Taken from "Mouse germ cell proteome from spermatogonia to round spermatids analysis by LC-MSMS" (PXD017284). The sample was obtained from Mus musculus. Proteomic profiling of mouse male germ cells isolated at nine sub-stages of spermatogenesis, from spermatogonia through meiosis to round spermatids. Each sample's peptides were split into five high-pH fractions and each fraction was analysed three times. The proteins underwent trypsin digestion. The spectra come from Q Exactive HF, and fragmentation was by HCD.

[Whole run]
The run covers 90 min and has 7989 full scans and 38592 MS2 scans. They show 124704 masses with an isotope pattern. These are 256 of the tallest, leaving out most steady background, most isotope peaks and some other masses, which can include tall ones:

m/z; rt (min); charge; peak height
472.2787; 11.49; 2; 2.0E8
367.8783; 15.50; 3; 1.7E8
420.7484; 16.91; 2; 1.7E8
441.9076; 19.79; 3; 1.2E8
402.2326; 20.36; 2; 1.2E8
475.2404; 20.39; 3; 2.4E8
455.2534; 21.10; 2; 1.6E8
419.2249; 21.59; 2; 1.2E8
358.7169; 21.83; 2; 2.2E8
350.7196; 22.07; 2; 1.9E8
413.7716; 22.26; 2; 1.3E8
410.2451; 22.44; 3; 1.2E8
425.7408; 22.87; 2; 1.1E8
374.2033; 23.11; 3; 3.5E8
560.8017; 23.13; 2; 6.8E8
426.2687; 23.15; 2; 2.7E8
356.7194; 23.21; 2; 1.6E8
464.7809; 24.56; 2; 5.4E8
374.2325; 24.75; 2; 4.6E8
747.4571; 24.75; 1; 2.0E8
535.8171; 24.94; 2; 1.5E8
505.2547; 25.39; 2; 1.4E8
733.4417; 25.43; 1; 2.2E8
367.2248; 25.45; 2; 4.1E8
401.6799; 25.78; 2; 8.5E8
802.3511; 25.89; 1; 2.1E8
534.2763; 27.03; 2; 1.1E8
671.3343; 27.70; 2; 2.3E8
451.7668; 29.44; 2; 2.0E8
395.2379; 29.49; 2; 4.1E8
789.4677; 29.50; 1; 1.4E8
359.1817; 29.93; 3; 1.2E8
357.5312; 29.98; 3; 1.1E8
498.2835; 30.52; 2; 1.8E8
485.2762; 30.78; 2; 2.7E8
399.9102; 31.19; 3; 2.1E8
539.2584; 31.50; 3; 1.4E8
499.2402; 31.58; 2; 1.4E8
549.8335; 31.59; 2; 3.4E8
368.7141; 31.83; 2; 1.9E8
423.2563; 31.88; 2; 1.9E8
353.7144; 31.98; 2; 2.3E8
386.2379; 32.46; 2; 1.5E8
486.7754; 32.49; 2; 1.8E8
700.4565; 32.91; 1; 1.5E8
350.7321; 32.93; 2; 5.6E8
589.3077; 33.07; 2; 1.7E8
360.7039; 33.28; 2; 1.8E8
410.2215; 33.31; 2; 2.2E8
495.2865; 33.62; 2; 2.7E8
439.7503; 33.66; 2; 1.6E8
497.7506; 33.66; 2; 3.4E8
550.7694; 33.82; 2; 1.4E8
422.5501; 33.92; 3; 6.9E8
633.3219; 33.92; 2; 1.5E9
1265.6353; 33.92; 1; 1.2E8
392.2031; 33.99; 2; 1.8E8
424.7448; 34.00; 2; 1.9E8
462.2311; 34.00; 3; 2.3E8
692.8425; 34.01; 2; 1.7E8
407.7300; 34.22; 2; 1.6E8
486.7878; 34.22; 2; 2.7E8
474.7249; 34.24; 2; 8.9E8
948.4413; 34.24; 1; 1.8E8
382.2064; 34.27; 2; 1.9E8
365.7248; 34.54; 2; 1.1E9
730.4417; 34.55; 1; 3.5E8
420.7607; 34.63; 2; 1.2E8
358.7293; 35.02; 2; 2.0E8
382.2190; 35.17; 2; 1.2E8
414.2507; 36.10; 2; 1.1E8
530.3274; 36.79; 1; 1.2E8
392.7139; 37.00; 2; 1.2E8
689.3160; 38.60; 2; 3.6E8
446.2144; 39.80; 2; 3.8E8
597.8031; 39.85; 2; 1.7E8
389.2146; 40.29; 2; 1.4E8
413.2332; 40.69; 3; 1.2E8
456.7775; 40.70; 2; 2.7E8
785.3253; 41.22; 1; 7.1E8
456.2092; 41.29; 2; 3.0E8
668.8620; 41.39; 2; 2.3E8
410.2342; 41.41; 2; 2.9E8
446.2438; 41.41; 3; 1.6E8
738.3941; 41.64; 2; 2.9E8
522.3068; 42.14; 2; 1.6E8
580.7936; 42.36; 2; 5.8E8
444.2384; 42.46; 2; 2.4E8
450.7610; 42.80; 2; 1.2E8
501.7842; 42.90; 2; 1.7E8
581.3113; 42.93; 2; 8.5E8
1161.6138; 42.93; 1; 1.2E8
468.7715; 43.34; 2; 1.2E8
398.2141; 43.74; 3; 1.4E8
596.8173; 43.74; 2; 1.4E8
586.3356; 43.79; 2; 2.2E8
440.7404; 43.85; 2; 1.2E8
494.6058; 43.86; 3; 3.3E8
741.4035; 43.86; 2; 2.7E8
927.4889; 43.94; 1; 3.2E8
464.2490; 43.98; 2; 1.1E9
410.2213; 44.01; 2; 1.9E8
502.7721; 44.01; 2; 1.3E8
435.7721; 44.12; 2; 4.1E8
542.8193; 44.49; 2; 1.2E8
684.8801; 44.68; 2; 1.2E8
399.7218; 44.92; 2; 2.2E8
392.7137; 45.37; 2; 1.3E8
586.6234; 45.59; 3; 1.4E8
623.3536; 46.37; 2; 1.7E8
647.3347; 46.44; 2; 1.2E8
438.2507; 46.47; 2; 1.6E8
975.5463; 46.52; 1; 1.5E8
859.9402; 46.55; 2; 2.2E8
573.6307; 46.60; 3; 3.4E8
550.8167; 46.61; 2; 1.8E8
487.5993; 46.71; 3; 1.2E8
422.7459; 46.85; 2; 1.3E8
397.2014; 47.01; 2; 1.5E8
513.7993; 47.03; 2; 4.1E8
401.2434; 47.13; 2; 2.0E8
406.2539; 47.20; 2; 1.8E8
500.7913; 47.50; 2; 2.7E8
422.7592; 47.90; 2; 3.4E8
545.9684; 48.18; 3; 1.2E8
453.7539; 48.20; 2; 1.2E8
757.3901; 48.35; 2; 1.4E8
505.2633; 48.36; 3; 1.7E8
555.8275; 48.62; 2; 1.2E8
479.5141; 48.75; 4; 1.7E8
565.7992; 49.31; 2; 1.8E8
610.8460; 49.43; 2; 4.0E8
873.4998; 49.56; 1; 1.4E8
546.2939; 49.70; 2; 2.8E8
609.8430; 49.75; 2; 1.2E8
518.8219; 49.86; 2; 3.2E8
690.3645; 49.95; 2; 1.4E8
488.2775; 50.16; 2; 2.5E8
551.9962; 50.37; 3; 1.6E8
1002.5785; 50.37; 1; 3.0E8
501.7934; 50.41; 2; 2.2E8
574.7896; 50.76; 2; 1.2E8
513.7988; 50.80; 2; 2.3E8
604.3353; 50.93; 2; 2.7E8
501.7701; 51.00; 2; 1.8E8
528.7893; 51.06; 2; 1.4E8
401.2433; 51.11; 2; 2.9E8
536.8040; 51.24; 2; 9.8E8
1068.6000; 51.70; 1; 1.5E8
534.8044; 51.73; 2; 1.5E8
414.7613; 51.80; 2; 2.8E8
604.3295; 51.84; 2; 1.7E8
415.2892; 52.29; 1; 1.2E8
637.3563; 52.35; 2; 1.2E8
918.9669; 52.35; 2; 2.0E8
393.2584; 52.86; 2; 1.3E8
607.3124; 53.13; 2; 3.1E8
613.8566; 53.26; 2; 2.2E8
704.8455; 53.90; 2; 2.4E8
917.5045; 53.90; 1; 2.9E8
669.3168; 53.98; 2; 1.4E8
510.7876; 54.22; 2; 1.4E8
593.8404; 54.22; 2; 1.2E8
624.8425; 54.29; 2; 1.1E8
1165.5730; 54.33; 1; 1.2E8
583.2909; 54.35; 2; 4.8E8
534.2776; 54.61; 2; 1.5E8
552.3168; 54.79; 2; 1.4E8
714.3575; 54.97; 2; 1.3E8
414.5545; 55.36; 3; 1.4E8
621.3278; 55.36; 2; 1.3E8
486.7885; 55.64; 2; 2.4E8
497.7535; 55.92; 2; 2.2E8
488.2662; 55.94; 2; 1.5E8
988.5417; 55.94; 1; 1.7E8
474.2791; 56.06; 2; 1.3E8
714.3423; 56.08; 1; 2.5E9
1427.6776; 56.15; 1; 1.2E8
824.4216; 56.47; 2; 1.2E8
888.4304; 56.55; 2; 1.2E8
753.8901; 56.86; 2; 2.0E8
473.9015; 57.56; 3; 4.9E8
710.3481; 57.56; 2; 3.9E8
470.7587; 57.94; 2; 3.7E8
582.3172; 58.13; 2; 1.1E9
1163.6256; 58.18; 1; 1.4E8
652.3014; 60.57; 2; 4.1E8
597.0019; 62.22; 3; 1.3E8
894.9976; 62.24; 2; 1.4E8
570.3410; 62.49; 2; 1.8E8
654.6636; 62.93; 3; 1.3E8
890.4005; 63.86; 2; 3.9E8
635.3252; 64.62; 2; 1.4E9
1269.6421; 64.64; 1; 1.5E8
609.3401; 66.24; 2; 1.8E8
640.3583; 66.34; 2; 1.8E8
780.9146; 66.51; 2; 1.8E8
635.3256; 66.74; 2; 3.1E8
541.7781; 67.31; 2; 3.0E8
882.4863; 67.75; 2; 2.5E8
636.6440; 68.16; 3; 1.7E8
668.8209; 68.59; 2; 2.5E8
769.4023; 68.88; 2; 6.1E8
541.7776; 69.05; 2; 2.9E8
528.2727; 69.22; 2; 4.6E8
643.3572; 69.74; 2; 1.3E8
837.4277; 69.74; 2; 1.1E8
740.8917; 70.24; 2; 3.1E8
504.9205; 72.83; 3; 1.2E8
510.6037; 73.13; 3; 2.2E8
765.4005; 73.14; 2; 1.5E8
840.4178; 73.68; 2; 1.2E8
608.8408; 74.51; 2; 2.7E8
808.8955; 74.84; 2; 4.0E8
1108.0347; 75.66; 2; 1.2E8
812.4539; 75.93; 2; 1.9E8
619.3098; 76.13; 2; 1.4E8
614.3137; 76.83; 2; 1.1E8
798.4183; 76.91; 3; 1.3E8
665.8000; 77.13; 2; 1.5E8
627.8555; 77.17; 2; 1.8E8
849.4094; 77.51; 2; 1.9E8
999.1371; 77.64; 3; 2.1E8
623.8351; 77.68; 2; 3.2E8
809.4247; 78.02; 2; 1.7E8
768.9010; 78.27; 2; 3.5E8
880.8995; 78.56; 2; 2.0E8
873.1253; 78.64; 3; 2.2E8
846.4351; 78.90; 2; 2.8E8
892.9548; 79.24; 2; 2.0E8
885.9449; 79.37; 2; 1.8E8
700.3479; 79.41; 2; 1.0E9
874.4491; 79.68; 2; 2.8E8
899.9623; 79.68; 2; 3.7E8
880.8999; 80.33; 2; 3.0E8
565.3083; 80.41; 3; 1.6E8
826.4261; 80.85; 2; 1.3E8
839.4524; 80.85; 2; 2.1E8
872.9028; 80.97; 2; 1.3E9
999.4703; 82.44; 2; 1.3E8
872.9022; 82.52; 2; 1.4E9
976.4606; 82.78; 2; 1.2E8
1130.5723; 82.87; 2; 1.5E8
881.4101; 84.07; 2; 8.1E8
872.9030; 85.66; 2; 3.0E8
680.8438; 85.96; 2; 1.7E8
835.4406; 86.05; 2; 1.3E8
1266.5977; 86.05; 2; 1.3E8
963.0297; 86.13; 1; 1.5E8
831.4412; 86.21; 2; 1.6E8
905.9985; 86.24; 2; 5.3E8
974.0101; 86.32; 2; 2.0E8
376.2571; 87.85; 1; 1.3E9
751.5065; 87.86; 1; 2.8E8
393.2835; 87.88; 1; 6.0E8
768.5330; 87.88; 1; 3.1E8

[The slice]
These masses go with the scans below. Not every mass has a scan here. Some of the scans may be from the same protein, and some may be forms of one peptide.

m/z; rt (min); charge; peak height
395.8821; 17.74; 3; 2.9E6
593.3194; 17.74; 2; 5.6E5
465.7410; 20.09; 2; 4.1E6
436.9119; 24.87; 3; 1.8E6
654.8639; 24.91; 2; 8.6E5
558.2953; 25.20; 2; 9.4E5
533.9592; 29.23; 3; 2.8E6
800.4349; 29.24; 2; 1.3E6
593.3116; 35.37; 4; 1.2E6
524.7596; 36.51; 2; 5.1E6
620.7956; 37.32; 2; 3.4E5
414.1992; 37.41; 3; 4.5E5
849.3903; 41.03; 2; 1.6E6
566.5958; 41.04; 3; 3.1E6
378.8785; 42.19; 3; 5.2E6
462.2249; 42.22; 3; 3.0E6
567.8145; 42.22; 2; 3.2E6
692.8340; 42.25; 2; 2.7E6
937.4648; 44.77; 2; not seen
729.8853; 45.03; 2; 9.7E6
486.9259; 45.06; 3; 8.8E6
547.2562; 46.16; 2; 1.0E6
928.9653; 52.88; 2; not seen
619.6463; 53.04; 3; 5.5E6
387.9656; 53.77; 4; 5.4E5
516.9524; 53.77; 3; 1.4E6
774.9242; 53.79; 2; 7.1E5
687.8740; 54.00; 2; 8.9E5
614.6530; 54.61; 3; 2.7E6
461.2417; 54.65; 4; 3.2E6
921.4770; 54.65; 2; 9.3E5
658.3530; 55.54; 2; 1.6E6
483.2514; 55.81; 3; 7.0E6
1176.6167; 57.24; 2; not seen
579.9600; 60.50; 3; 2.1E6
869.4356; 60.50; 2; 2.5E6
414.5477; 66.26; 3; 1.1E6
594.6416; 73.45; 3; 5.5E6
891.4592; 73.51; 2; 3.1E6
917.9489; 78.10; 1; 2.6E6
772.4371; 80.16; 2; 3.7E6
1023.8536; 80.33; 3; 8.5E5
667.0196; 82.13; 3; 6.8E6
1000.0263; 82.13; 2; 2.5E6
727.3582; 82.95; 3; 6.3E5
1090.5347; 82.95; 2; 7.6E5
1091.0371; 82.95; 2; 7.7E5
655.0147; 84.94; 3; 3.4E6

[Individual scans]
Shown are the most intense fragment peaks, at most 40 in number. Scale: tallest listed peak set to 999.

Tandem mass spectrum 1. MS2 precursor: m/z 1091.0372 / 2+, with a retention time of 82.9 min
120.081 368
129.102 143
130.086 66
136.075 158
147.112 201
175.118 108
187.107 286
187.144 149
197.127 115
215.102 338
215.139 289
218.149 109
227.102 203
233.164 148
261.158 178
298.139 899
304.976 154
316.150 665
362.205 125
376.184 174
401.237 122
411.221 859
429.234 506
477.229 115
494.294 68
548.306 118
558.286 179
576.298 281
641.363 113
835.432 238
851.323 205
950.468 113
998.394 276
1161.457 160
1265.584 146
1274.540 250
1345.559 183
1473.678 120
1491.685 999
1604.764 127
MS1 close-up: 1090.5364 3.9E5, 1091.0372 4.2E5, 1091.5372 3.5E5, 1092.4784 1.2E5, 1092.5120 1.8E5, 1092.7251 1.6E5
Assignments: 1491.685 [y12], 298.139 [b3-18], 411.221 [b4-18], 316.150 [b3], 429.234 [b4], 120.081 [imm(F)], 215.102 [b2], 215.139 [internal TL], 187.107 [a2], 576.298 [b5], 835.432 [y7], 227.102 [internal PE], 147.112 [y1], 558.286 [b5-18], 261.158 [internal LF], 136.075 [imm(Y)], 187.144 [internal TL-28], 233.164 [internal LF-28], 1265.584 [y10], 129.102 [y1-18], 1604.764 [y13], 362.205 [internal TLF], 401.237 [a4], 1473.678 [y12-18], 548.306 [a5], 197.127 [internal TL-18], 641.363 [y5], 950.468 [y8], 218.149 [y2], 494.294 [y4], 130.086 [y1-17]
Best candidate: DVTLFLPEWEDGHFYLAK with an M+1 precursor 0.99

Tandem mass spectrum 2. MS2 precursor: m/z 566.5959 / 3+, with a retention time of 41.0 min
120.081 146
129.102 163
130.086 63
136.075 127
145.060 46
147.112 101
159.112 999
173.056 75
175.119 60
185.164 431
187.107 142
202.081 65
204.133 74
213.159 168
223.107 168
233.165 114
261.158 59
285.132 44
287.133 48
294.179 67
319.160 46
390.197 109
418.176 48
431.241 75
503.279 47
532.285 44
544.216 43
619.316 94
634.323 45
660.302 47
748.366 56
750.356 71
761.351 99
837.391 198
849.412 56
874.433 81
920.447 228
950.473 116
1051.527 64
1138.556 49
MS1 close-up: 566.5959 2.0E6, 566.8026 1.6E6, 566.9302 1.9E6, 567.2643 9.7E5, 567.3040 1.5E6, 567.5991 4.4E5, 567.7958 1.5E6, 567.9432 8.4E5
Assignments: 159.112 [a2], 837.391 [y7], 129.102 [y1-18], 120.081 [imm(F)], 187.107 [b2], 950.473 [y8], 147.112 [y1], 619.316 [y5], 173.056 [internal DG], 431.241 [y3], 750.356 [y6], 294.179 [y2], 202.081 [internal SN], 1051.527 [y9], 130.086 [y1-17], 1138.556 [y10], 145.060 [internal GS], 285.132 [internal HF], 532.285 [y4]
Best candidate: SVDGSNSTLSMSTHFK 0.99

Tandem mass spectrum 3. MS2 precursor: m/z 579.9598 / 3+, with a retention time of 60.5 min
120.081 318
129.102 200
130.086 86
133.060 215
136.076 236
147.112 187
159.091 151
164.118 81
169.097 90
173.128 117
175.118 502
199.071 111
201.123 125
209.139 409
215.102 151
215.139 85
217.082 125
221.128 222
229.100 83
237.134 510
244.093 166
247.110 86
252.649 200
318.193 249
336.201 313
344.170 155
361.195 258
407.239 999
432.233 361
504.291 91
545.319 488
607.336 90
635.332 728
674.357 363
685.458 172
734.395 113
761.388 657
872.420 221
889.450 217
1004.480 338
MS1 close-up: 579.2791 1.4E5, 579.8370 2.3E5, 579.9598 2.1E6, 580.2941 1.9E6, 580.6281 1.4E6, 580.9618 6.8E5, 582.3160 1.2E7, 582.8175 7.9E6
Assignments: 407.239 [b4], 635.332 [b6], 761.388 [y6], 237.134 [b2], 175.118 [y1], 545.319 [y4], 209.139 [a2], 674.357 [y5], 432.233 [y3], 1004.480 [y8], 336.201 [b3], 361.195 [y2], 318.193 [b3-18], 872.420 [y7-17], 889.450 [y7], 252.649 [b5(2+)], 244.093 [internal DQ], 344.170 [y2-17], 159.091 [imm(W)], 215.102 [internal VD], 217.082 [internal SE], 734.395 [b7], 199.071 [internal SE-18], 504.291 [b5], 169.097 [internal AP], 607.336 [a6], 229.100 [internal PM]
Best candidate: HVVAPMVDQSELAWR 0.99

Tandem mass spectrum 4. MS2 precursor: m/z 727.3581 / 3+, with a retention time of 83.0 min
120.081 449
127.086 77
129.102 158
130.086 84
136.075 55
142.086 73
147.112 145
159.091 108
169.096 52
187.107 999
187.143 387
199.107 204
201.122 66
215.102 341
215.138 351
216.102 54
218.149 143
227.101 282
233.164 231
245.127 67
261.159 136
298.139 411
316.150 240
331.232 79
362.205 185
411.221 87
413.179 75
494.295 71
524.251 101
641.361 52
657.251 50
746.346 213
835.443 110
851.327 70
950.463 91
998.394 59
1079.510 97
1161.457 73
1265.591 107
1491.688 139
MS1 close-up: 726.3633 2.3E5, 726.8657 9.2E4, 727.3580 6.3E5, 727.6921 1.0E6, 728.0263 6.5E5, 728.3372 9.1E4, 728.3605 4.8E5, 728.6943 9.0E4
Assignments: 187.107 [a2], 120.081 [imm(F)], 298.139 [b3-18], 187.143 [internal TL-28], 215.138 [internal TL], 215.102 [b2], 227.101 [internal PE], 316.150 [b3], 233.164 [internal LF-28], 746.346 [y12(2+)], 199.107 [internal PE-28], 362.205 [internal TLF], 129.102 [y1-18], 147.112 [y1], 218.149 [y2], 1491.688 [y12], 261.159 [internal LF], 835.443 [y7], 159.091 [imm(W)], 1265.591 [y10], 1079.510 [y9], 950.463 [y8], 411.221 [b4-18], 130.086 [y1-17], 331.232 [y3], 413.179 [internal PEW], 494.295 [y4], 201.122 [y2-17], 136.075 [imm(Y)], 641.361 [y5], 657.251 [internal PEWED]
Best candidate: DVTLFLPEWEDGHFYLAK 0.99

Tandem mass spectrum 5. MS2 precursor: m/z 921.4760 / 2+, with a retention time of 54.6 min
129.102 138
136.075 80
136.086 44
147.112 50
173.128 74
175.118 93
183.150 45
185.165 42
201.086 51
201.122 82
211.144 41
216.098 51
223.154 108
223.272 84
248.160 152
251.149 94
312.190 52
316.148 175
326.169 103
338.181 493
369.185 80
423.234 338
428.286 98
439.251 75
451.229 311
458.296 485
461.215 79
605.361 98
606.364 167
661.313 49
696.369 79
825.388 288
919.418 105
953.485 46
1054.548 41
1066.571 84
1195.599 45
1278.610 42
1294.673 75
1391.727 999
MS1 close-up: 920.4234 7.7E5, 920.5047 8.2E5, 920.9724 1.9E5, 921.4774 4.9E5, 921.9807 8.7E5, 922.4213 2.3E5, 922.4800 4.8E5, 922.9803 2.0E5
Assignments: 1391.727 [y11], 338.181 [y2], 423.234 [a4], 451.229 [b4], 825.388 [y6], 223.154 [internal LH-28], 326.169 [internal PVE], 251.149 [internal LH], 175.118 [y1], 1066.571 [y8], 136.075 [imm(Y)], 696.369 [y11(2+)], 439.251 [internal PVEL], 1294.673 [y10], 201.086 [b2], 953.485 [y7], 1195.599 [y9]
Best candidate: AELHPVELKPFQDYR 0.99

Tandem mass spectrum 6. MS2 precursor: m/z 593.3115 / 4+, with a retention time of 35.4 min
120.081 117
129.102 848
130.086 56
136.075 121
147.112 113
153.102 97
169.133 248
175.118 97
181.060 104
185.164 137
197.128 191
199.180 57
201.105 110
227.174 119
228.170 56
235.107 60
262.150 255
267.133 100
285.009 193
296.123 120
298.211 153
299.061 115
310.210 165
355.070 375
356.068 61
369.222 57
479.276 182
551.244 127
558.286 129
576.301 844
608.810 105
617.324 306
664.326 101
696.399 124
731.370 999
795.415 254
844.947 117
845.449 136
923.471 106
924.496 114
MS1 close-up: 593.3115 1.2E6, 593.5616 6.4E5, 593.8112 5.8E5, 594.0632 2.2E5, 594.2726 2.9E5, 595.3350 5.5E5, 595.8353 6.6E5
Assignments: 731.370 [y13(2+)], 617.324 [y11(2+)], 795.415 [y14(2+)], 310.210 [internal PVI], 845.449 [y15(2+) iso1], 551.244 [b5-18], 844.947 [y15(2+)], 923.471 [y8], 608.810 [y11-17(2+)], 664.326 [b6-18], 175.118 [y1], 369.222 [y3]
Best candidate: QDEPVIVKPMPGRPNTQNPPR 0.90

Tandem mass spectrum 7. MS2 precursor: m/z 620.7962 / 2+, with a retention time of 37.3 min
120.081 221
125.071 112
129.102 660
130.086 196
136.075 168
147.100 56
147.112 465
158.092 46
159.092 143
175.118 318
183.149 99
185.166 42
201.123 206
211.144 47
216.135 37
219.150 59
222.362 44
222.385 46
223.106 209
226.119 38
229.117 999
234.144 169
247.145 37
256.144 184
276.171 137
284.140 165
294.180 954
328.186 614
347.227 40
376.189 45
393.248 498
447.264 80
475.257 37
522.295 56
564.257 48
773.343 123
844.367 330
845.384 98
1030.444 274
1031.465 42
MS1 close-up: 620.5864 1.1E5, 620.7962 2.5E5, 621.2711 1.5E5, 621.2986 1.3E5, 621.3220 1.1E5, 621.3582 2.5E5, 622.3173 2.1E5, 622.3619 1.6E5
Assignments: 844.367 [y7], 175.118 [y1], 1030.444 [y8], 159.092 [imm(W)], 773.343 [y6], 183.149 [a2], 564.257 [y9(2+)], 211.144 [b2], 158.092 [y1-17]
Best candidate: IPWASQMHDR 0.99

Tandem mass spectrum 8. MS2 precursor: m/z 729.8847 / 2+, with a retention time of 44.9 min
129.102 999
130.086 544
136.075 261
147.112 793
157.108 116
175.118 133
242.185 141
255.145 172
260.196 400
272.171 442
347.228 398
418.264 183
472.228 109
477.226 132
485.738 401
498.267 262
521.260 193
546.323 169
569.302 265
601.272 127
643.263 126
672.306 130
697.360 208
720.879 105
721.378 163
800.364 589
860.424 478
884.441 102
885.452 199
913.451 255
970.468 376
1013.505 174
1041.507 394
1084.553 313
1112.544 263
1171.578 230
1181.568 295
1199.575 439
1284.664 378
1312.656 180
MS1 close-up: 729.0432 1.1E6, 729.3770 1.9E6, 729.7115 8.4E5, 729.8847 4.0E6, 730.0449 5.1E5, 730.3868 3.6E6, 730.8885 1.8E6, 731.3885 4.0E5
Assignments: 129.102 [y1-18], 147.112 [y1], 800.364 [b6], 130.086 [y1-17], 1199.575 [b11], 485.738 [b8(2+)], 260.196 [y2], 347.228 [y3], 1041.507 [b9], 1284.664 [y12-18], 970.468 [b8], 1084.553 [a10], 1181.568 [b11-18], 1112.544 [b10], 913.451 [b7], 1171.578 [a11], 885.452 [a7], 521.260 [b9(2+)], 418.264 [y4], 1312.656 [b12], 1013.505 [a9], 546.323 [y6], 721.378 [prec-17(2+)], 477.226 [b8-17(2+)], 672.306 [b5], 601.272 [b4], 472.228 [b3], 720.879 [prec-18(2+)]
Best candidate: RWEEAQLGAASLK 0.99
Likely interfering peptide: IKPSQSAGDINTIYQAPEPR [z=3] - 175.118 [y1], 242.185 [b2], 272.171 [y2], 498.267 [y4], 569.302 [y5], 697.360 [y6], 860.424 [y7], 884.441 [b9]

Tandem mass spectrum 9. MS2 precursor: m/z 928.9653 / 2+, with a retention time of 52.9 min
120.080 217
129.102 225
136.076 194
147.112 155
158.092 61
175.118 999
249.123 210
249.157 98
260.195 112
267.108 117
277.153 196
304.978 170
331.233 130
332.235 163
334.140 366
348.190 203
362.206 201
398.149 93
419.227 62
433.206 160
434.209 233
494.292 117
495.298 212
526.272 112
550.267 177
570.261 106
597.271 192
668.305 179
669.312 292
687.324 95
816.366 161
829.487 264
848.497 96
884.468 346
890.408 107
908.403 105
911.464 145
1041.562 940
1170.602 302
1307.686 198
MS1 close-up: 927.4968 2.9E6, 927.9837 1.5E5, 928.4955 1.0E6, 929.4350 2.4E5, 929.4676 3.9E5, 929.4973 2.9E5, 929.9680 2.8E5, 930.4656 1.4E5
Assignments: 175.118 [y1], 1041.562 [y11], 1170.602 [y12], 669.312 [b6-18], 829.487 [y9], 348.190 [b3], 277.153 [b2], 136.076 [imm(Y)], 550.267 [b5], 816.366 [b7], 267.108 [internal HE], 249.157 [a2], 687.324 [b6], 398.149 [internal MHE], 419.227 [b4], 158.092 [y1-17]
Best candidate: LYAAMHEPDGVAGVSAIR 0.90

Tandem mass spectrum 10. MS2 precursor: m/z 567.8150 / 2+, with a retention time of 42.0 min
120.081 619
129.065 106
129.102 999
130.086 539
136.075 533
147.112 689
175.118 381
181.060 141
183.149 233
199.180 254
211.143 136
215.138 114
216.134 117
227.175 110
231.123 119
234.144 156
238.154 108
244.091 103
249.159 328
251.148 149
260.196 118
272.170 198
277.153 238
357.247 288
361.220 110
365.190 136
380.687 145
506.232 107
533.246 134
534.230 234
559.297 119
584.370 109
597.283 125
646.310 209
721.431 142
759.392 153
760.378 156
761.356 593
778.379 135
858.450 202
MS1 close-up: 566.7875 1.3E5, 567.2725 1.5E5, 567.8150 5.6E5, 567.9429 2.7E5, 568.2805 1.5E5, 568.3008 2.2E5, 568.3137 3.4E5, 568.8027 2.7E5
Assignments: 129.102 [y1-18], 147.112 [y1], 761.356 [b7-17], 130.086 [y1-17], 357.247 [y3], 534.230 [b5-17], 760.378 [b7-18], 380.687 [b7-18(2+)], 721.431 [y6], 365.190 [internal HLN], 778.379 [b7], 533.246 [b5-18], 559.297 [prec-17(2+)], 260.196 [y2], 361.220 [y6(2+)], 584.370 [y5], 244.091 [b2]
Best candidate: QDGLHLNPLK 0.99

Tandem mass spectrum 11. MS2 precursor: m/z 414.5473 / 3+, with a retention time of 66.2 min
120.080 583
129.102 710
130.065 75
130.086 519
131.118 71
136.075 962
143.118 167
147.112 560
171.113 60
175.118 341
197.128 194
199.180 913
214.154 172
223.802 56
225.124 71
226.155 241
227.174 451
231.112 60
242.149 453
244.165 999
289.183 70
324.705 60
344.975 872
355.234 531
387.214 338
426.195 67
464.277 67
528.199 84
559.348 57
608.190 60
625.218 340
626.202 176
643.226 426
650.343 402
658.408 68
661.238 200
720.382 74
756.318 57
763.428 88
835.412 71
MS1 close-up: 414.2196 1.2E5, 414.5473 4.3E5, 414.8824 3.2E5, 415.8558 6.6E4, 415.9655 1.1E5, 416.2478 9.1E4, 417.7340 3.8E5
Assignments: nothing assigned
Best candidate: no reliable match

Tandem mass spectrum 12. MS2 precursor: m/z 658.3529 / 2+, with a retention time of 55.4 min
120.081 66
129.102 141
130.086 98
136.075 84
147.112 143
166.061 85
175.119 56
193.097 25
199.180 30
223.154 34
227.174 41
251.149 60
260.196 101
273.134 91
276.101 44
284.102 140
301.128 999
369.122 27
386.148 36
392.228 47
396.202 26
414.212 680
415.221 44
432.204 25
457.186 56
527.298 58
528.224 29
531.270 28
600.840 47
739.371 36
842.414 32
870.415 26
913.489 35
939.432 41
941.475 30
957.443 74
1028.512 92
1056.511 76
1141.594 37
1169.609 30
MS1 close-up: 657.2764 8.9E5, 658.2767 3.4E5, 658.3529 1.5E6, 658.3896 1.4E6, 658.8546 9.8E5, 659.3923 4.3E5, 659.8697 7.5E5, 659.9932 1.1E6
Assignments: 147.112 [y1], 129.102 [y1-18], 260.196 [y2], 130.086 [y1-17], 1028.512 [a9], 1056.511 [b9], 957.443 [b8], 600.840 [y10(2+)], 939.432 [b8-18], 739.371 [b6], 842.414 [a7], 870.415 [b7]
Best candidate: DQREPLMSVLK 0.99

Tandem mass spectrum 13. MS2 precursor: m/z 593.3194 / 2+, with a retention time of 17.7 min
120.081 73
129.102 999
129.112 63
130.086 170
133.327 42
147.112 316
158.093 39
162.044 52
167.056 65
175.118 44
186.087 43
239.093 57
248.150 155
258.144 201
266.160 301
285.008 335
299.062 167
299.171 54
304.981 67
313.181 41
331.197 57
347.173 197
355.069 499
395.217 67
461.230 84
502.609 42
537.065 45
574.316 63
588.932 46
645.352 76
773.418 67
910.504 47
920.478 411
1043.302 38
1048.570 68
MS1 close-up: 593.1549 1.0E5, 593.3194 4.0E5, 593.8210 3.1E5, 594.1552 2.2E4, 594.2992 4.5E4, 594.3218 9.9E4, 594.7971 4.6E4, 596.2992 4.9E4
Assignments: 129.102 [y1-18], 920.478 [y8], 147.112 [y1], 266.160 [b2], 258.144 [y2-18], 130.086 [y1-17], 248.150 [b2-18], 461.230 [y4], 645.352 [y6], 120.081 [imm(F)], 1048.570 [y9], 773.418 [y7], 395.217 [b3-18], 574.316 [y5], 299.171 [internal ALN], 186.087 [internal NA], 158.093 [internal NA-28]
Best candidate: HKFQALNAEK 0.99

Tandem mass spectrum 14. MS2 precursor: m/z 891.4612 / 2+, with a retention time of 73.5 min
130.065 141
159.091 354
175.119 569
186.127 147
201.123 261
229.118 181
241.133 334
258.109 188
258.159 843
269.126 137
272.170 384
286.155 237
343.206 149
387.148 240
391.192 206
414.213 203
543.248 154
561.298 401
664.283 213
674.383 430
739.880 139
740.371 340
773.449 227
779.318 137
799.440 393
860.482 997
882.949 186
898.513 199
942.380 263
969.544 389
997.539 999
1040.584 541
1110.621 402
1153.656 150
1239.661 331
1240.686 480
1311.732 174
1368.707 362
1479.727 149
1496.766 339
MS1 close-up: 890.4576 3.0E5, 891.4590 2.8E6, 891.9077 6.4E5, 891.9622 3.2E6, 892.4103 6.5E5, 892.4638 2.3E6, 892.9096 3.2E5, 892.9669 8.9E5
Assignments: 997.539 [y9], 860.482 [y8], 258.159 [a2], 175.119 [y1], 674.383 [y6], 1110.621 [y10], 561.298 [y5], 1368.707 [y12], 159.091 [imm(W)], 740.371 [y13-17(2+)], 1496.766 [y13], 1239.661 [y11], 201.123 [internal LS], 387.148 [internal QEE], 286.155 [b2], 773.449 [y7], 391.192 [y3], 414.213 [b3], 258.109 [internal QE], 882.949 [prec-17(2+)], 543.248 [b4], 1479.727 [y13-17], 739.880 [b13(2+)]
Best candidate: WVQEELHSVLGLSER 0.99

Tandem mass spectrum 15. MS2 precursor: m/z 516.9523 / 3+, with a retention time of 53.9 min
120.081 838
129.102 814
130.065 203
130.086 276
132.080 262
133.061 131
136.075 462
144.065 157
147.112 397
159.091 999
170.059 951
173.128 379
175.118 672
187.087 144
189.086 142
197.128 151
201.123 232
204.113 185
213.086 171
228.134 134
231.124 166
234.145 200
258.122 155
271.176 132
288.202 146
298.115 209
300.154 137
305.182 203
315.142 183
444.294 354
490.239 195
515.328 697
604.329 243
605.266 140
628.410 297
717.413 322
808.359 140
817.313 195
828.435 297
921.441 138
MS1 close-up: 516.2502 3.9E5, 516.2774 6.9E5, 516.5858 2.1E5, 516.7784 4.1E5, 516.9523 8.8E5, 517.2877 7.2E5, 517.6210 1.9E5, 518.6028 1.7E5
Assignments: 515.328 [y5], 175.118 [y1], 444.294 [y4], 628.410 [y6], 288.202 [y2], 808.359 [b7], 921.441 [b8], 228.134 [internal AGV], 271.176 [y2-17]
Best candidate: KHQDPDSLIAGVIR 0.90

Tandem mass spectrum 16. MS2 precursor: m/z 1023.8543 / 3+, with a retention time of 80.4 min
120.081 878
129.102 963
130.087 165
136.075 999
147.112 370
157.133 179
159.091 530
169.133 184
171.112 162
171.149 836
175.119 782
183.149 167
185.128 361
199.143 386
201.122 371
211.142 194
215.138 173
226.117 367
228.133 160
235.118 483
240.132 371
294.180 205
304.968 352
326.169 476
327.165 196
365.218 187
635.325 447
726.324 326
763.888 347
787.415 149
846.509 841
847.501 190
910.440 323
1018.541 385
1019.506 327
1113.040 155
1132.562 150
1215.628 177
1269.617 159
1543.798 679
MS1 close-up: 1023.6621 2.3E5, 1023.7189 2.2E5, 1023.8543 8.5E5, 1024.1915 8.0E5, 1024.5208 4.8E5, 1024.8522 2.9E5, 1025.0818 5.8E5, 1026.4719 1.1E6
Assignments: 129.102 [y1-18], 120.081 [imm(F)], 846.509 [y7], 171.149 [a2], 1543.798 [y14], 159.091 [imm(W)], 326.169 [internal PVE], 635.325 [b11(2+)], 199.143 [b2], 1018.541 [y9], 147.112 [y1], 763.888 [b13(2+)], 1019.506 [b9], 294.180 [y2], 327.165 [internal PTQ], 130.087 [y1-17]
Best candidate: VVEKDSDVFLHWAPVEEAGDPTQILFK 0.90

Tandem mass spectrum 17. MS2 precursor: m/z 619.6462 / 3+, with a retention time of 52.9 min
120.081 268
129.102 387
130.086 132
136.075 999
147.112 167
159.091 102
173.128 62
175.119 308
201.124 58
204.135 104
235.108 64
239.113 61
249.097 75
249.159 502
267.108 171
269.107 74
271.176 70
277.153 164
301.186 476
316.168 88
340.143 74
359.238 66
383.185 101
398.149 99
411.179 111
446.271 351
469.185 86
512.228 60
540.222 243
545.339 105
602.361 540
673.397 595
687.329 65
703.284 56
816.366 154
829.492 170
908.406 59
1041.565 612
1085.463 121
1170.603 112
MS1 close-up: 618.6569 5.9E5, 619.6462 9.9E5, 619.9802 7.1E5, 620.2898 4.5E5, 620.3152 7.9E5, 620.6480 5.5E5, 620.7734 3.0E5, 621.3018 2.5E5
Same neutral mass as scan 9, at another charge and at about the same time. Shared peaks include scan 9's b2, b6, b7, y1, y9, y11 and y12.
Assignments: 136.075 [imm(Y)], 1041.565 [y11], 673.397 [y7], 602.361 [y6], 249.159 [a2], 446.271 [y4], 175.119 [y1], 267.108 [internal HE], 829.492 [y9], 277.153 [b2], 816.366 [b7], 1085.463 [b10], 1170.603 [y12], 411.179 [internal AAMH], 545.339 [y5], 398.149 [internal MHE], 469.185 [internal AMHE], 249.097 [internal HE-18], 269.107 [internal MH], 340.143 [internal AMH], 271.176 [y2-17], 359.238 [y3], 687.329 [b6], 235.108 [internal YA], 239.113 [internal HE-28]
Best candidate: LYAAMHEPDGVAGVSAIR 0.99

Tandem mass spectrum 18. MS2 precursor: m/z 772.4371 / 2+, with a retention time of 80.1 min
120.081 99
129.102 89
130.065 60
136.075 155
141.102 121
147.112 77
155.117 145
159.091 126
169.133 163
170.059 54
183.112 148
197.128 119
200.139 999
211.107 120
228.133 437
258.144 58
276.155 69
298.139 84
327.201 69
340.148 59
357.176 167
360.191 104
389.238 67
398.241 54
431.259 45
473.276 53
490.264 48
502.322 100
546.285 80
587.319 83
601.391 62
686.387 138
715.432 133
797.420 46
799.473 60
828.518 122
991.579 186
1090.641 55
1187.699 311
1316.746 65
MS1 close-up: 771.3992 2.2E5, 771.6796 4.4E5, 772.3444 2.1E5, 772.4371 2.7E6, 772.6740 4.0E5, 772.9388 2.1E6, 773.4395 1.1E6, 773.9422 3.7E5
Assignments: 200.139 [a2], 228.133 [b2], 1187.699 [y10], 991.579 [y8], 357.176 [b3], 169.133 [internal PV-28], 136.075 [imm(Y)], 686.387 [internal PVYLNV], 715.432 [y6], 828.518 [y7], 211.107 [b2-17], 197.128 [internal PV], 360.191 [internal PVY], 502.322 [y4], 129.102 [y1-18], 587.319 [internal PVYLN], 147.112 [y1], 276.155 [y2], 327.201 [internal LNV], 389.238 [y3], 1316.746 [y11], 601.391 [y5], 340.148 [b3-17], 258.144 [y2-18], 1090.641 [y9], 473.276 [internal PVYL], 490.264 [internal VYLN]
Best candidate: NIEPVYLNVLLEK 0.99

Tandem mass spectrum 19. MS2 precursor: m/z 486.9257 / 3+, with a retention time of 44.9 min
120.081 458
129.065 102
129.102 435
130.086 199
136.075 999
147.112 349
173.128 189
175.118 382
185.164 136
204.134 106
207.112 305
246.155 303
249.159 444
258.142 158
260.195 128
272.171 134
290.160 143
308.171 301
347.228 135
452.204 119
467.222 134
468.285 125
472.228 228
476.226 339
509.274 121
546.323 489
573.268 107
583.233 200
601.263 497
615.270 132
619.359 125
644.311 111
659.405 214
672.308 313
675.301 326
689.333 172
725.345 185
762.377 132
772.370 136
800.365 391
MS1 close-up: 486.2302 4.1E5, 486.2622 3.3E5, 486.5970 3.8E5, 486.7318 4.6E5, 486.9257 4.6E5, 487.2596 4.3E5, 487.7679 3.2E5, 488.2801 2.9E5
Same neutral mass as scan 8, in a different charge state and at about the same time. Recurring here: that scan's b3, b5, b6, y1, y2, y3 and y6.
Assignments: 546.323 [y6], 129.102 [y1-18], 800.365 [b6], 147.112 [y1], 672.308 [b5], 472.228 [b3], 659.405 [y7], 130.086 [y1-17], 772.370 [a6], 347.228 [y3], 260.195 [y2], 644.311 [a5]
Best candidate: RWEEAQLGAASLK 0.99

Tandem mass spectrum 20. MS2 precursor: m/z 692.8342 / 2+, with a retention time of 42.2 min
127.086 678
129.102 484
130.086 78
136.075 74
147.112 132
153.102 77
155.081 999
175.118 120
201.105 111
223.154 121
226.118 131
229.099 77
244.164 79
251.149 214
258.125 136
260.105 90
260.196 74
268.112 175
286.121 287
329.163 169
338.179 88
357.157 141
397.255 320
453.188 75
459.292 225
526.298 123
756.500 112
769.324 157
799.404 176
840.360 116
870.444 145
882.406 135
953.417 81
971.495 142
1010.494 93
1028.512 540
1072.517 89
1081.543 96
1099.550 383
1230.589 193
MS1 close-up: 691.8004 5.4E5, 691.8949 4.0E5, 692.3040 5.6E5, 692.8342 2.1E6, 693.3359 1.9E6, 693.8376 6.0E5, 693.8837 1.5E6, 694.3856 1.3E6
Assignments: 155.081 [b2], 127.086 [a2], 1028.512 [y9], 129.102 [y1-18], 1099.550 [y10], 397.255 [y3], 286.121 [b3], 251.149 [internal HI], 1230.589 [y11], 799.404 [y6], 268.112 [b3-18], 329.163 [a4], 870.444 [y7], 971.495 [y8], 357.157 [b4], 258.125 [a3], 147.112 [y1], 526.298 [y4], 223.154 [internal HI-28], 201.105 [internal PM-28], 1081.543 [y10-18], 1010.494 [y9-18], 260.105 [internal MAG], 130.086 [y1-17], 229.099 [internal PM], 453.188 [internal WEH], 260.196 [y2]
Best candidate: GPMAGTASWEHIK 0.99

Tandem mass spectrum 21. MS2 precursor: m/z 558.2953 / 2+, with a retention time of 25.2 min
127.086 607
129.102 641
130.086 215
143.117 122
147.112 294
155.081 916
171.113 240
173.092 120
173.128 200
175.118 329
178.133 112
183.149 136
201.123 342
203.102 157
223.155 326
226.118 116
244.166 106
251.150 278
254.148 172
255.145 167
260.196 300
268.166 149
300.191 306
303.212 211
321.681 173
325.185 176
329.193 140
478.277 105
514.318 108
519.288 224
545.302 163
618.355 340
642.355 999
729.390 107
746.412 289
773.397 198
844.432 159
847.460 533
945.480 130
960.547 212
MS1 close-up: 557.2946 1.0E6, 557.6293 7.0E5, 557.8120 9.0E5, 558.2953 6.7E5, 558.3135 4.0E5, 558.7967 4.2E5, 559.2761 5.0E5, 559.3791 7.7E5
Assignments: 642.355 [y6], 175.118 [y1], 171.113 [b2], 773.397 [y7], 325.185 [b4-18], 321.681 [y6(2+)], 254.148 [b3-18], 545.302 [y5], 844.432 [y8], 329.193 [y3-18], 945.480 [y9], 143.117 [a2], 244.166 [a3]
Best candidate: VATAMPPTTAR 0.90

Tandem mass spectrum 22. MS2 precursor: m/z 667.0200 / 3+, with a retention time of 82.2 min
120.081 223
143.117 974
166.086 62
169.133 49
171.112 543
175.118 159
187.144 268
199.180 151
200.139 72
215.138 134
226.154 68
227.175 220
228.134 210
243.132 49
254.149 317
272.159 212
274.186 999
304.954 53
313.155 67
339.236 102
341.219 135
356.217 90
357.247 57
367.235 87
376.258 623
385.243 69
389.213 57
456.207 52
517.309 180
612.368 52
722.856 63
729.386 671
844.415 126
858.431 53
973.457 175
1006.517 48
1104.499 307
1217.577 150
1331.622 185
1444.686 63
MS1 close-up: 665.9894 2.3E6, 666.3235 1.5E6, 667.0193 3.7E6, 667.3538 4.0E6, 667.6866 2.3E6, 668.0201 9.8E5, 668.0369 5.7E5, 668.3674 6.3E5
Assignments: 274.186 [y2], 143.117 [a2], 729.386 [y6], 171.112 [b2], 254.149 [internal LGT-18], 1104.499 [y9], 187.144 [internal TL-28], 227.175 [internal LL], 272.159 [internal LGT], 228.134 [internal LN], 1331.622 [y11], 517.309 [y4], 973.457 [y8], 175.118 [y1], 199.180 [internal LL-28], 1217.577 [y10], 341.219 [b4], 215.138 [internal TL], 844.415 [y7], 200.139 [internal LN-28], 385.243 [internal LGTL], 722.856 [y12(2+)], 389.213 [y3], 858.431 [y15(2+)], 456.207 [internal DPDK]
Best candidate: AVLGTLLNLMEDPDKDVR 0.99

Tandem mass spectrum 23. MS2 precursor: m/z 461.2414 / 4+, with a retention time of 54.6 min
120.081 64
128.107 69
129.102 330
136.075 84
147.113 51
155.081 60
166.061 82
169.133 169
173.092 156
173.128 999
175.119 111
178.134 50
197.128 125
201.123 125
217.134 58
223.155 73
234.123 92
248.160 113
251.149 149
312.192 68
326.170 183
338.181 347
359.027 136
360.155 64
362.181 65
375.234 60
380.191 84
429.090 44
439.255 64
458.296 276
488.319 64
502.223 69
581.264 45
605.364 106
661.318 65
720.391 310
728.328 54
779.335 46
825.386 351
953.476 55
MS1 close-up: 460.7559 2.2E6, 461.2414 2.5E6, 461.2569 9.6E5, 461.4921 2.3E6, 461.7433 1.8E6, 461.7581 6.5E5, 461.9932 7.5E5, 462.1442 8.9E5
The same neutral mass as scan 5, in a different charge state and at about the same time. Shared peaks include scan 5's y1, y2, y6 and y7.
Assignments: 825.386 [y6], 338.181 [y2], 326.170 [internal PVE], 173.092 [a2], 175.119 [y1], 136.075 [imm(Y)], 380.191 [internal ELH], 362.181 [internal ELH-18], 439.255 [internal PVEL], 120.081 [imm(F)], 953.476 [y7], 728.328 [y5], 581.264 [y4]
Best candidate: AELHPVELKPFQDYR 0.90

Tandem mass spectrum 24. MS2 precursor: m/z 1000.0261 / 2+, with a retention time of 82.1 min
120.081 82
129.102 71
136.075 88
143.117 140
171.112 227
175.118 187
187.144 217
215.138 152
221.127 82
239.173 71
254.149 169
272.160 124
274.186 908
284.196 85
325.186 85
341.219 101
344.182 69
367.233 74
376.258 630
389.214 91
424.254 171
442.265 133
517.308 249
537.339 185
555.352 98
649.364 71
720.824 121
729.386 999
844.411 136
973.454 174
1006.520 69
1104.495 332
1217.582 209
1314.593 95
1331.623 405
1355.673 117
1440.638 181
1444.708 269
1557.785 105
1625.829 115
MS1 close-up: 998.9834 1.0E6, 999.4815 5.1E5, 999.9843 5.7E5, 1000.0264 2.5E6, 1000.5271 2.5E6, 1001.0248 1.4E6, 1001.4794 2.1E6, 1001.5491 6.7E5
The same neutral mass as scan 22, in a different charge state and at about the same time. Shared peaks include scan 22's y3, y4, y6, y7, y8, y9, y10 and y11.
Assignments: 729.386 [y6], 274.186 [y2], 1331.623 [y11], 1104.495 [y9], 1444.708 [y12], 517.308 [y4], 171.112 [b2], 187.144 [internal TL-28], 1217.582 [y10], 175.118 [y1], 537.339 [b6-18], 973.454 [y8], 424.254 [b5-18], 254.149 [internal LGT-18], 215.138 [internal TL], 143.117 [a2], 844.411 [y7], 442.265 [b5], 272.160 [internal LGT], 1557.785 [y13], 341.219 [b4], 555.352 [b6], 1314.593 [y11-17], 389.214 [y3], 284.196 [b3]
Best candidate: AVLGTLLNLMEDPDKDVR 0.99

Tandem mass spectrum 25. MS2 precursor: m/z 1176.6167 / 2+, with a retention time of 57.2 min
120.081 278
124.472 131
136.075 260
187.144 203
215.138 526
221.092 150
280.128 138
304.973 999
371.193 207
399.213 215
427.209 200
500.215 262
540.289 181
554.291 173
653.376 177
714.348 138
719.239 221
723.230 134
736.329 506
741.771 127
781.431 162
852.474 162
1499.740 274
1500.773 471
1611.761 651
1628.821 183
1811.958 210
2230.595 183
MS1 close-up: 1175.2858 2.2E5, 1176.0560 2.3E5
Assignments: 120.081 [imm(F)], 399.213 [a4], 1811.958 [y18], 427.209 [b4], 540.289 [b5], 653.376 [b6], 781.431 [b8], 852.474 [b9]
Best candidate: FAAHLLAGAPSEGSEALKPELSR with an M+1 precursor 0.60

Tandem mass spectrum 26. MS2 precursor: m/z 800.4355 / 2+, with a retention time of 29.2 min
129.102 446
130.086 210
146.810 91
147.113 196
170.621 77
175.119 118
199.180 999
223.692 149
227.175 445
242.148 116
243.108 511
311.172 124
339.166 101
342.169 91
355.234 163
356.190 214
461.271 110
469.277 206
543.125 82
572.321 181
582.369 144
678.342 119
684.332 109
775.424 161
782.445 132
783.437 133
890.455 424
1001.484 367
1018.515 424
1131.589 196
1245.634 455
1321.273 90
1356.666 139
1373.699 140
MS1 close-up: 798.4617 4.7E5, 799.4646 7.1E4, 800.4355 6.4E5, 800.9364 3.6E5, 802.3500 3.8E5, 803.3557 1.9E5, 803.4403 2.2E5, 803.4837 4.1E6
Assignments: 199.180 [a2], 243.108 [internal QN], 1245.634 [y11], 129.102 [y1-18], 227.175 [b2], 1018.515 [y9], 890.455 [y8], 1001.484 [y9-17], 356.190 [internal IQN], 130.086 [y1-17], 469.277 [b4], 1131.589 [y10], 147.113 [y1], 355.234 [b3], 775.424 [y7], 1373.699 [y12], 1356.666 [y12-17], 678.342 [y12-18(2+)], 242.148 [internal IQ], 461.271 [y4]
Best candidate: LIQNIQN(deam)GKENSIK 0.98

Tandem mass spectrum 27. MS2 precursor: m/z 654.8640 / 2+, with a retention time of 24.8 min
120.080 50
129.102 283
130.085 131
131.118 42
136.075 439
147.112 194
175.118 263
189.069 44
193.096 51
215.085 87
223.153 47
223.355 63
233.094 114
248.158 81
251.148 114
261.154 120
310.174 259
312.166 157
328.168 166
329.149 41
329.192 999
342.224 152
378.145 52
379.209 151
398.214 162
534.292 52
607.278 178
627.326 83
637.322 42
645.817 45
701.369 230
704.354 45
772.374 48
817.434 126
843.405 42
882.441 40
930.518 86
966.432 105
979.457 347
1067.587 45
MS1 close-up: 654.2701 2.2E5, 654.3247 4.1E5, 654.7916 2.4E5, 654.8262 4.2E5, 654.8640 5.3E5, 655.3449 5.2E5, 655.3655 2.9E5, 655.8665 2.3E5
Assignments: 129.102 [y1-18], 147.112 [y1], 379.209 [b3], 130.085 [y1-17], 817.434 [y7], 930.518 [y8], 248.158 [y2], 534.292 [y9(2+)], 704.354 [y6], 1067.587 [y9]
Best candidate: LQHLLAQQETK 0.99
Likely interfering peptide: MGYNAC(cam)TLHGGK [z=2] - 189.069 [b2], 261.154 [y3], 398.214 [y4], 772.374 [y7], 843.405 [y8]

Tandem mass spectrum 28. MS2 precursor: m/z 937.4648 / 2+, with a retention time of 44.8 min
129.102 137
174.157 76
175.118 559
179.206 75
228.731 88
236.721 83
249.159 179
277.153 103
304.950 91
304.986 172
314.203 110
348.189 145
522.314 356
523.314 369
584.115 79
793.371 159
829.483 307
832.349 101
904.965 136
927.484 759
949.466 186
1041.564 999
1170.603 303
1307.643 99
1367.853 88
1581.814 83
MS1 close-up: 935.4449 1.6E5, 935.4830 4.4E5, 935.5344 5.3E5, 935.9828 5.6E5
Assignments: 1041.564 [y11], 927.484 [y10-17], 175.118 [y1], 829.483 [y9], 1170.603 [y12], 249.159 [a2], 793.371 [b16(2+)], 348.189 [b3], 904.965 [prec-64(2+)], 277.153 [b2], 832.349 [b7]
Best candidate: LYAAM(ox)HEPDGVAGVSAIR with an M+1 precursor 0.90

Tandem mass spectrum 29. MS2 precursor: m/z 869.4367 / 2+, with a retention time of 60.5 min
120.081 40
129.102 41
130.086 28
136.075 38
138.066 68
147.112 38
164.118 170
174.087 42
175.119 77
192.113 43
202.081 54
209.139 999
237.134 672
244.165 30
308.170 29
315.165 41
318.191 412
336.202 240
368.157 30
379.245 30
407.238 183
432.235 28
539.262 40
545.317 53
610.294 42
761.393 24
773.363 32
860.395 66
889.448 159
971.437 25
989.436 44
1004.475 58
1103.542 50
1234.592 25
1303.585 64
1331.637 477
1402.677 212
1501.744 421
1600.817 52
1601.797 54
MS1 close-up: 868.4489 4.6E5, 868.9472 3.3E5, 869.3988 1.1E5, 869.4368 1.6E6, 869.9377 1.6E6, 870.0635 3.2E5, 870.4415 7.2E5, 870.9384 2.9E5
Same neutral mass as scan 3, in a different charge state and at about the same time. The peaks in common include that scan's b3, b4, y1, y3, y4, y6, y7 and y8.
Assignments: 209.139 [a2], 237.134 [b2], 1331.637 [y11], 1501.744 [y13], 318.191 [b3-18], 336.202 [b3], 1402.677 [y12], 407.238 [b4], 889.448 [y7], 175.119 [y1], 1004.475 [y8], 545.317 [y4], 1600.817 [y14], 1103.542 [y9], 379.245 [a4], 432.235 [y3], 1234.592 [y10], 761.393 [y6]
Best candidate: HVVAPMVDQSELAWR 0.99

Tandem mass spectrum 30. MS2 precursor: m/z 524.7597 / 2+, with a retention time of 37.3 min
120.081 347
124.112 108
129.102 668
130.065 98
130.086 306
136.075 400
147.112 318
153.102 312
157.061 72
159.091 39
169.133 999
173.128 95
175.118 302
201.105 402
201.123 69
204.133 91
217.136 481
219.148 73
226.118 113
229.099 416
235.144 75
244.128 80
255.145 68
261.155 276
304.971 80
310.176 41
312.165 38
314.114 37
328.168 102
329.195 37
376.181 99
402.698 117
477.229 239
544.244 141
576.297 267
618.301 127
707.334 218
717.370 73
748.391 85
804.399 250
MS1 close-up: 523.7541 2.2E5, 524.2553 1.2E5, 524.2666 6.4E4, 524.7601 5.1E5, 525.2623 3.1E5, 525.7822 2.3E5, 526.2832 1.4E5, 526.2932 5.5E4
Assignments: 129.102 [y1-18], 217.136 [a2], 147.112 [y1], 130.086 [y1-17], 261.155 [y2], 576.297 [y5], 804.399 [y7], 477.229 [y4], 707.334 [y6], 544.244 [internal PMVTD], 402.698 [y7(2+)], 328.168 [internal PMV], 376.181 [y3], 244.128 [y2-17]
Best candidate: LMPMVTDNK 0.99

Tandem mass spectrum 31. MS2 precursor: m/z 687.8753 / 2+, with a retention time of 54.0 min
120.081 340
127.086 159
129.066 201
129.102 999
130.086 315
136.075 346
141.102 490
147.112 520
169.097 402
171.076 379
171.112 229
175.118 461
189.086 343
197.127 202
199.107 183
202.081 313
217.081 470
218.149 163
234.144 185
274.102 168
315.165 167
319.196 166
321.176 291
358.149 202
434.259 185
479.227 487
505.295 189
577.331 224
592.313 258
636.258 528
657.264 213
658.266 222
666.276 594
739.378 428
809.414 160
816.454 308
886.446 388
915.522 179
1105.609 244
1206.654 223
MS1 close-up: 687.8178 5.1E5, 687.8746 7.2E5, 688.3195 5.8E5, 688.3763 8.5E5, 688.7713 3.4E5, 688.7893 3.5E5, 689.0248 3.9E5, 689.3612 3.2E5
Assignments: 129.102 [y1-18], 147.112 [y1], 141.102 [a2], 169.097 [b2], 130.086 [y1-17], 321.176 [y3], 1105.609 [y11], 1206.654 [y12], 505.295 [y5], 434.259 [y4], 234.144 [y2]
Best candidate: APTGSTELLALSSK 0.99

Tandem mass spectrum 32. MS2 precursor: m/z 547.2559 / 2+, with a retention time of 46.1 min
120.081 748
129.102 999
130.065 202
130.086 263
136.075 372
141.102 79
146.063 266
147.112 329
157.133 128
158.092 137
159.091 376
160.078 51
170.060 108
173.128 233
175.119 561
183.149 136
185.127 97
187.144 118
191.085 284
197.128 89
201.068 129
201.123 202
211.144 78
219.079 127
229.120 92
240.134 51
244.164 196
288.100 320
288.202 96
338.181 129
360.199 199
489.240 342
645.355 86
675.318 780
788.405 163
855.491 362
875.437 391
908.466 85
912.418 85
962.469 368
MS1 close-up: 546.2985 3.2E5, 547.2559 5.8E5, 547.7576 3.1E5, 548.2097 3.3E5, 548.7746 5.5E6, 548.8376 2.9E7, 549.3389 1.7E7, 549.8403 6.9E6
Assignments: 675.318 [y5], 175.119 [y1], 875.437 [y7], 159.091 [imm(W)], 962.469 [y8], 489.240 [y4], 288.100 [b3-18], 191.085 [a2], 173.128 [internal SL-28], 201.123 [internal SL], 360.199 [y3], 788.405 [y6], 158.092 [y1-17], 201.068 [b2-18], 219.079 [b2]
Best candidate: MSSLWENAR 0.99

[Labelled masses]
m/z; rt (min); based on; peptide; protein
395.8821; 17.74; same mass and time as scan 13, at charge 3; HKFQALNAEK; Atr
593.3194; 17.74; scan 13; HKFQALNAEK; Atr
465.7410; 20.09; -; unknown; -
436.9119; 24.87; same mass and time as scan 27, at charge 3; LQHLLAQQETK; Kiaa1328
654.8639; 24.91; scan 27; LQHLLAQQETK; Kiaa1328
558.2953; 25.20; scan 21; VATAMPPTTAR; -
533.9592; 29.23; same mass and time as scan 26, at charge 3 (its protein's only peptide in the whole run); LIQNIQN(deam)GKENSIK; Msto1 (rests on one peptide)
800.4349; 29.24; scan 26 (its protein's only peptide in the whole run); LIQNIQN(deam)GKENSIK; Msto1 (rests on one peptide)
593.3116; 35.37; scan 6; QDEPVIVKPMPGRPNTQNPPR; Mia3
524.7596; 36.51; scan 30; LMPMVTDNK; Atr
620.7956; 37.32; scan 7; IPWASQMHDR; Kiaa1328
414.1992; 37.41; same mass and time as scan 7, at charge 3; IPWASQMHDR; Kiaa1328
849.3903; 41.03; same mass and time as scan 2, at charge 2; SVDGSNSTLSMSTHFK; Atr
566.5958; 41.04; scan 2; SVDGSNSTLSMSTHFK; Atr
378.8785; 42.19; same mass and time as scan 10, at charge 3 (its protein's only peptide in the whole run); QDGLHLNPLK; Cmss1 (rests on one peptide)
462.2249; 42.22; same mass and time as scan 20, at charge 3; GPMAGTASWEHIK; Dus1l
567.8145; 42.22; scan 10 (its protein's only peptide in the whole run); QDGLHLNPLK; Cmss1 (rests on one peptide)
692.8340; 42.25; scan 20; GPMAGTASWEHIK; Dus1l
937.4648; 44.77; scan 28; LYAAM(ox)HEPDGVAGVSAIR with an M+1 precursor; Atr
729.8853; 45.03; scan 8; RWEEAQLGAASLK; Pre-mRNA-splicing factor ATP-dependent RNA helicase DHX16 (Q80TX4)
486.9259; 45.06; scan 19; RWEEAQLGAASLK; Pre-mRNA-splicing factor ATP-dependent RNA helicase DHX16 (Q80TX4)
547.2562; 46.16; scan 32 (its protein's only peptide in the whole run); MSSLWENAR; Fancg (rests on one peptide)
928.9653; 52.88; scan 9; LYAAMHEPDGVAGVSAIR; Atr
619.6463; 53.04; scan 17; LYAAMHEPDGVAGVSAIR; Atr
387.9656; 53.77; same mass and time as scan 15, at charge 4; KHQDPDSLIAGVIR; Tbc1d17
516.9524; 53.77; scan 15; KHQDPDSLIAGVIR; Tbc1d17
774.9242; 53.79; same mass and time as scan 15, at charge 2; KHQDPDSLIAGVIR; Tbc1d17
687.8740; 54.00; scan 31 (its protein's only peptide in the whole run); APTGSTELLALSSK; Faap100 (rests on one peptide)
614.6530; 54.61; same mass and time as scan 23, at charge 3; AELHPVELKPFQDYR; Prrc2a
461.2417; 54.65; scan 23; AELHPVELKPFQDYR; Prrc2a
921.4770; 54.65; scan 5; AELHPVELKPFQDYR; Prrc2a
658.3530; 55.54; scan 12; DQREPLMSVLK; Atr
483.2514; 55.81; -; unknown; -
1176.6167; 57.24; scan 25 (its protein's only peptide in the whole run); FAAHLLAGAPSEGSEALKPELSR with an M+1 precursor (uncertain); Noc3l, if the peptide is right (rests on one peptide)
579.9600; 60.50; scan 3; HVVAPMVDQSELAWR; Dus1l
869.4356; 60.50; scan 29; HVVAPMVDQSELAWR; Dus1l
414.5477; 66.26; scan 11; unknown; -
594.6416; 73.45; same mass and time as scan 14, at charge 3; WVQEELHSVLGLSER; Pre-mRNA-splicing factor ATP-dependent RNA helicase DHX16 (Q80TX4)
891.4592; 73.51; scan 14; WVQEELHSVLGLSER; Pre-mRNA-splicing factor ATP-dependent RNA helicase DHX16 (Q80TX4)
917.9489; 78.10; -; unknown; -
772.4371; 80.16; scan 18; NIEPVYLNVLLEK; Atr
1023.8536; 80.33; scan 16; VVEKDSDVFLHWAPVEEAGDPTQILFK; Tbc1d17
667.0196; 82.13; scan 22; AVLGTLLNLMEDPDKDVR; Atr
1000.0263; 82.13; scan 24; AVLGTLLNLMEDPDKDVR; Atr
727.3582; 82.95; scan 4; DVTLFLPEWEDGHFYLAK; Atr
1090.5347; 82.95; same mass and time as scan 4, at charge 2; DVTLFLPEWEDGHFYLAK; Atr
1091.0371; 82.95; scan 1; DVTLFLPEWEDGHFYLAK with an M+1 precursor; Atr
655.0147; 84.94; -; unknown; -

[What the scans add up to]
- Scans 1, 2, 4, 9, 12, 13, 17, 18, 22, 24, 28 and 30: 8 peptides of Serine/threonine-protein kinase ATR (Atr, Q9JKK8). These scans cover residues 315-327, 804-821, 1594-1603, 1673-1690, 2021-2038, 2043-2051, 2223-2238 and 2536-2546 of its 2635 residues.
- Scans 3, 20 and 29: 2 peptides of tRNA-dihydrouridine(16/17) synthase [NAD(P)(+)]-like (Dus1l, Q8C2P3). These scans cover residues 19-33 and 183-195 of its 475 residues.
- Scans 7 and 27: 2 peptides of Protein hinderin (Kiaa1328, Q6NZK5). These scans cover residues 343-352 and 388-398 of its 612 residues.
- Scans 8, 14 and 19: 2 peptides of Pre-mRNA-splicing factor ATP-dependent RNA helicase DHX16 (mKIAA0577, Q80TX4). These scans cover residues 12-26 and 333-345 of its 1018 residues.
- Scans 15 and 16: 2 peptides of TBC1 domain family member 17 (Tbc1d17, Q8BYH7). These scans cover residues 23-63 of its 645 residues.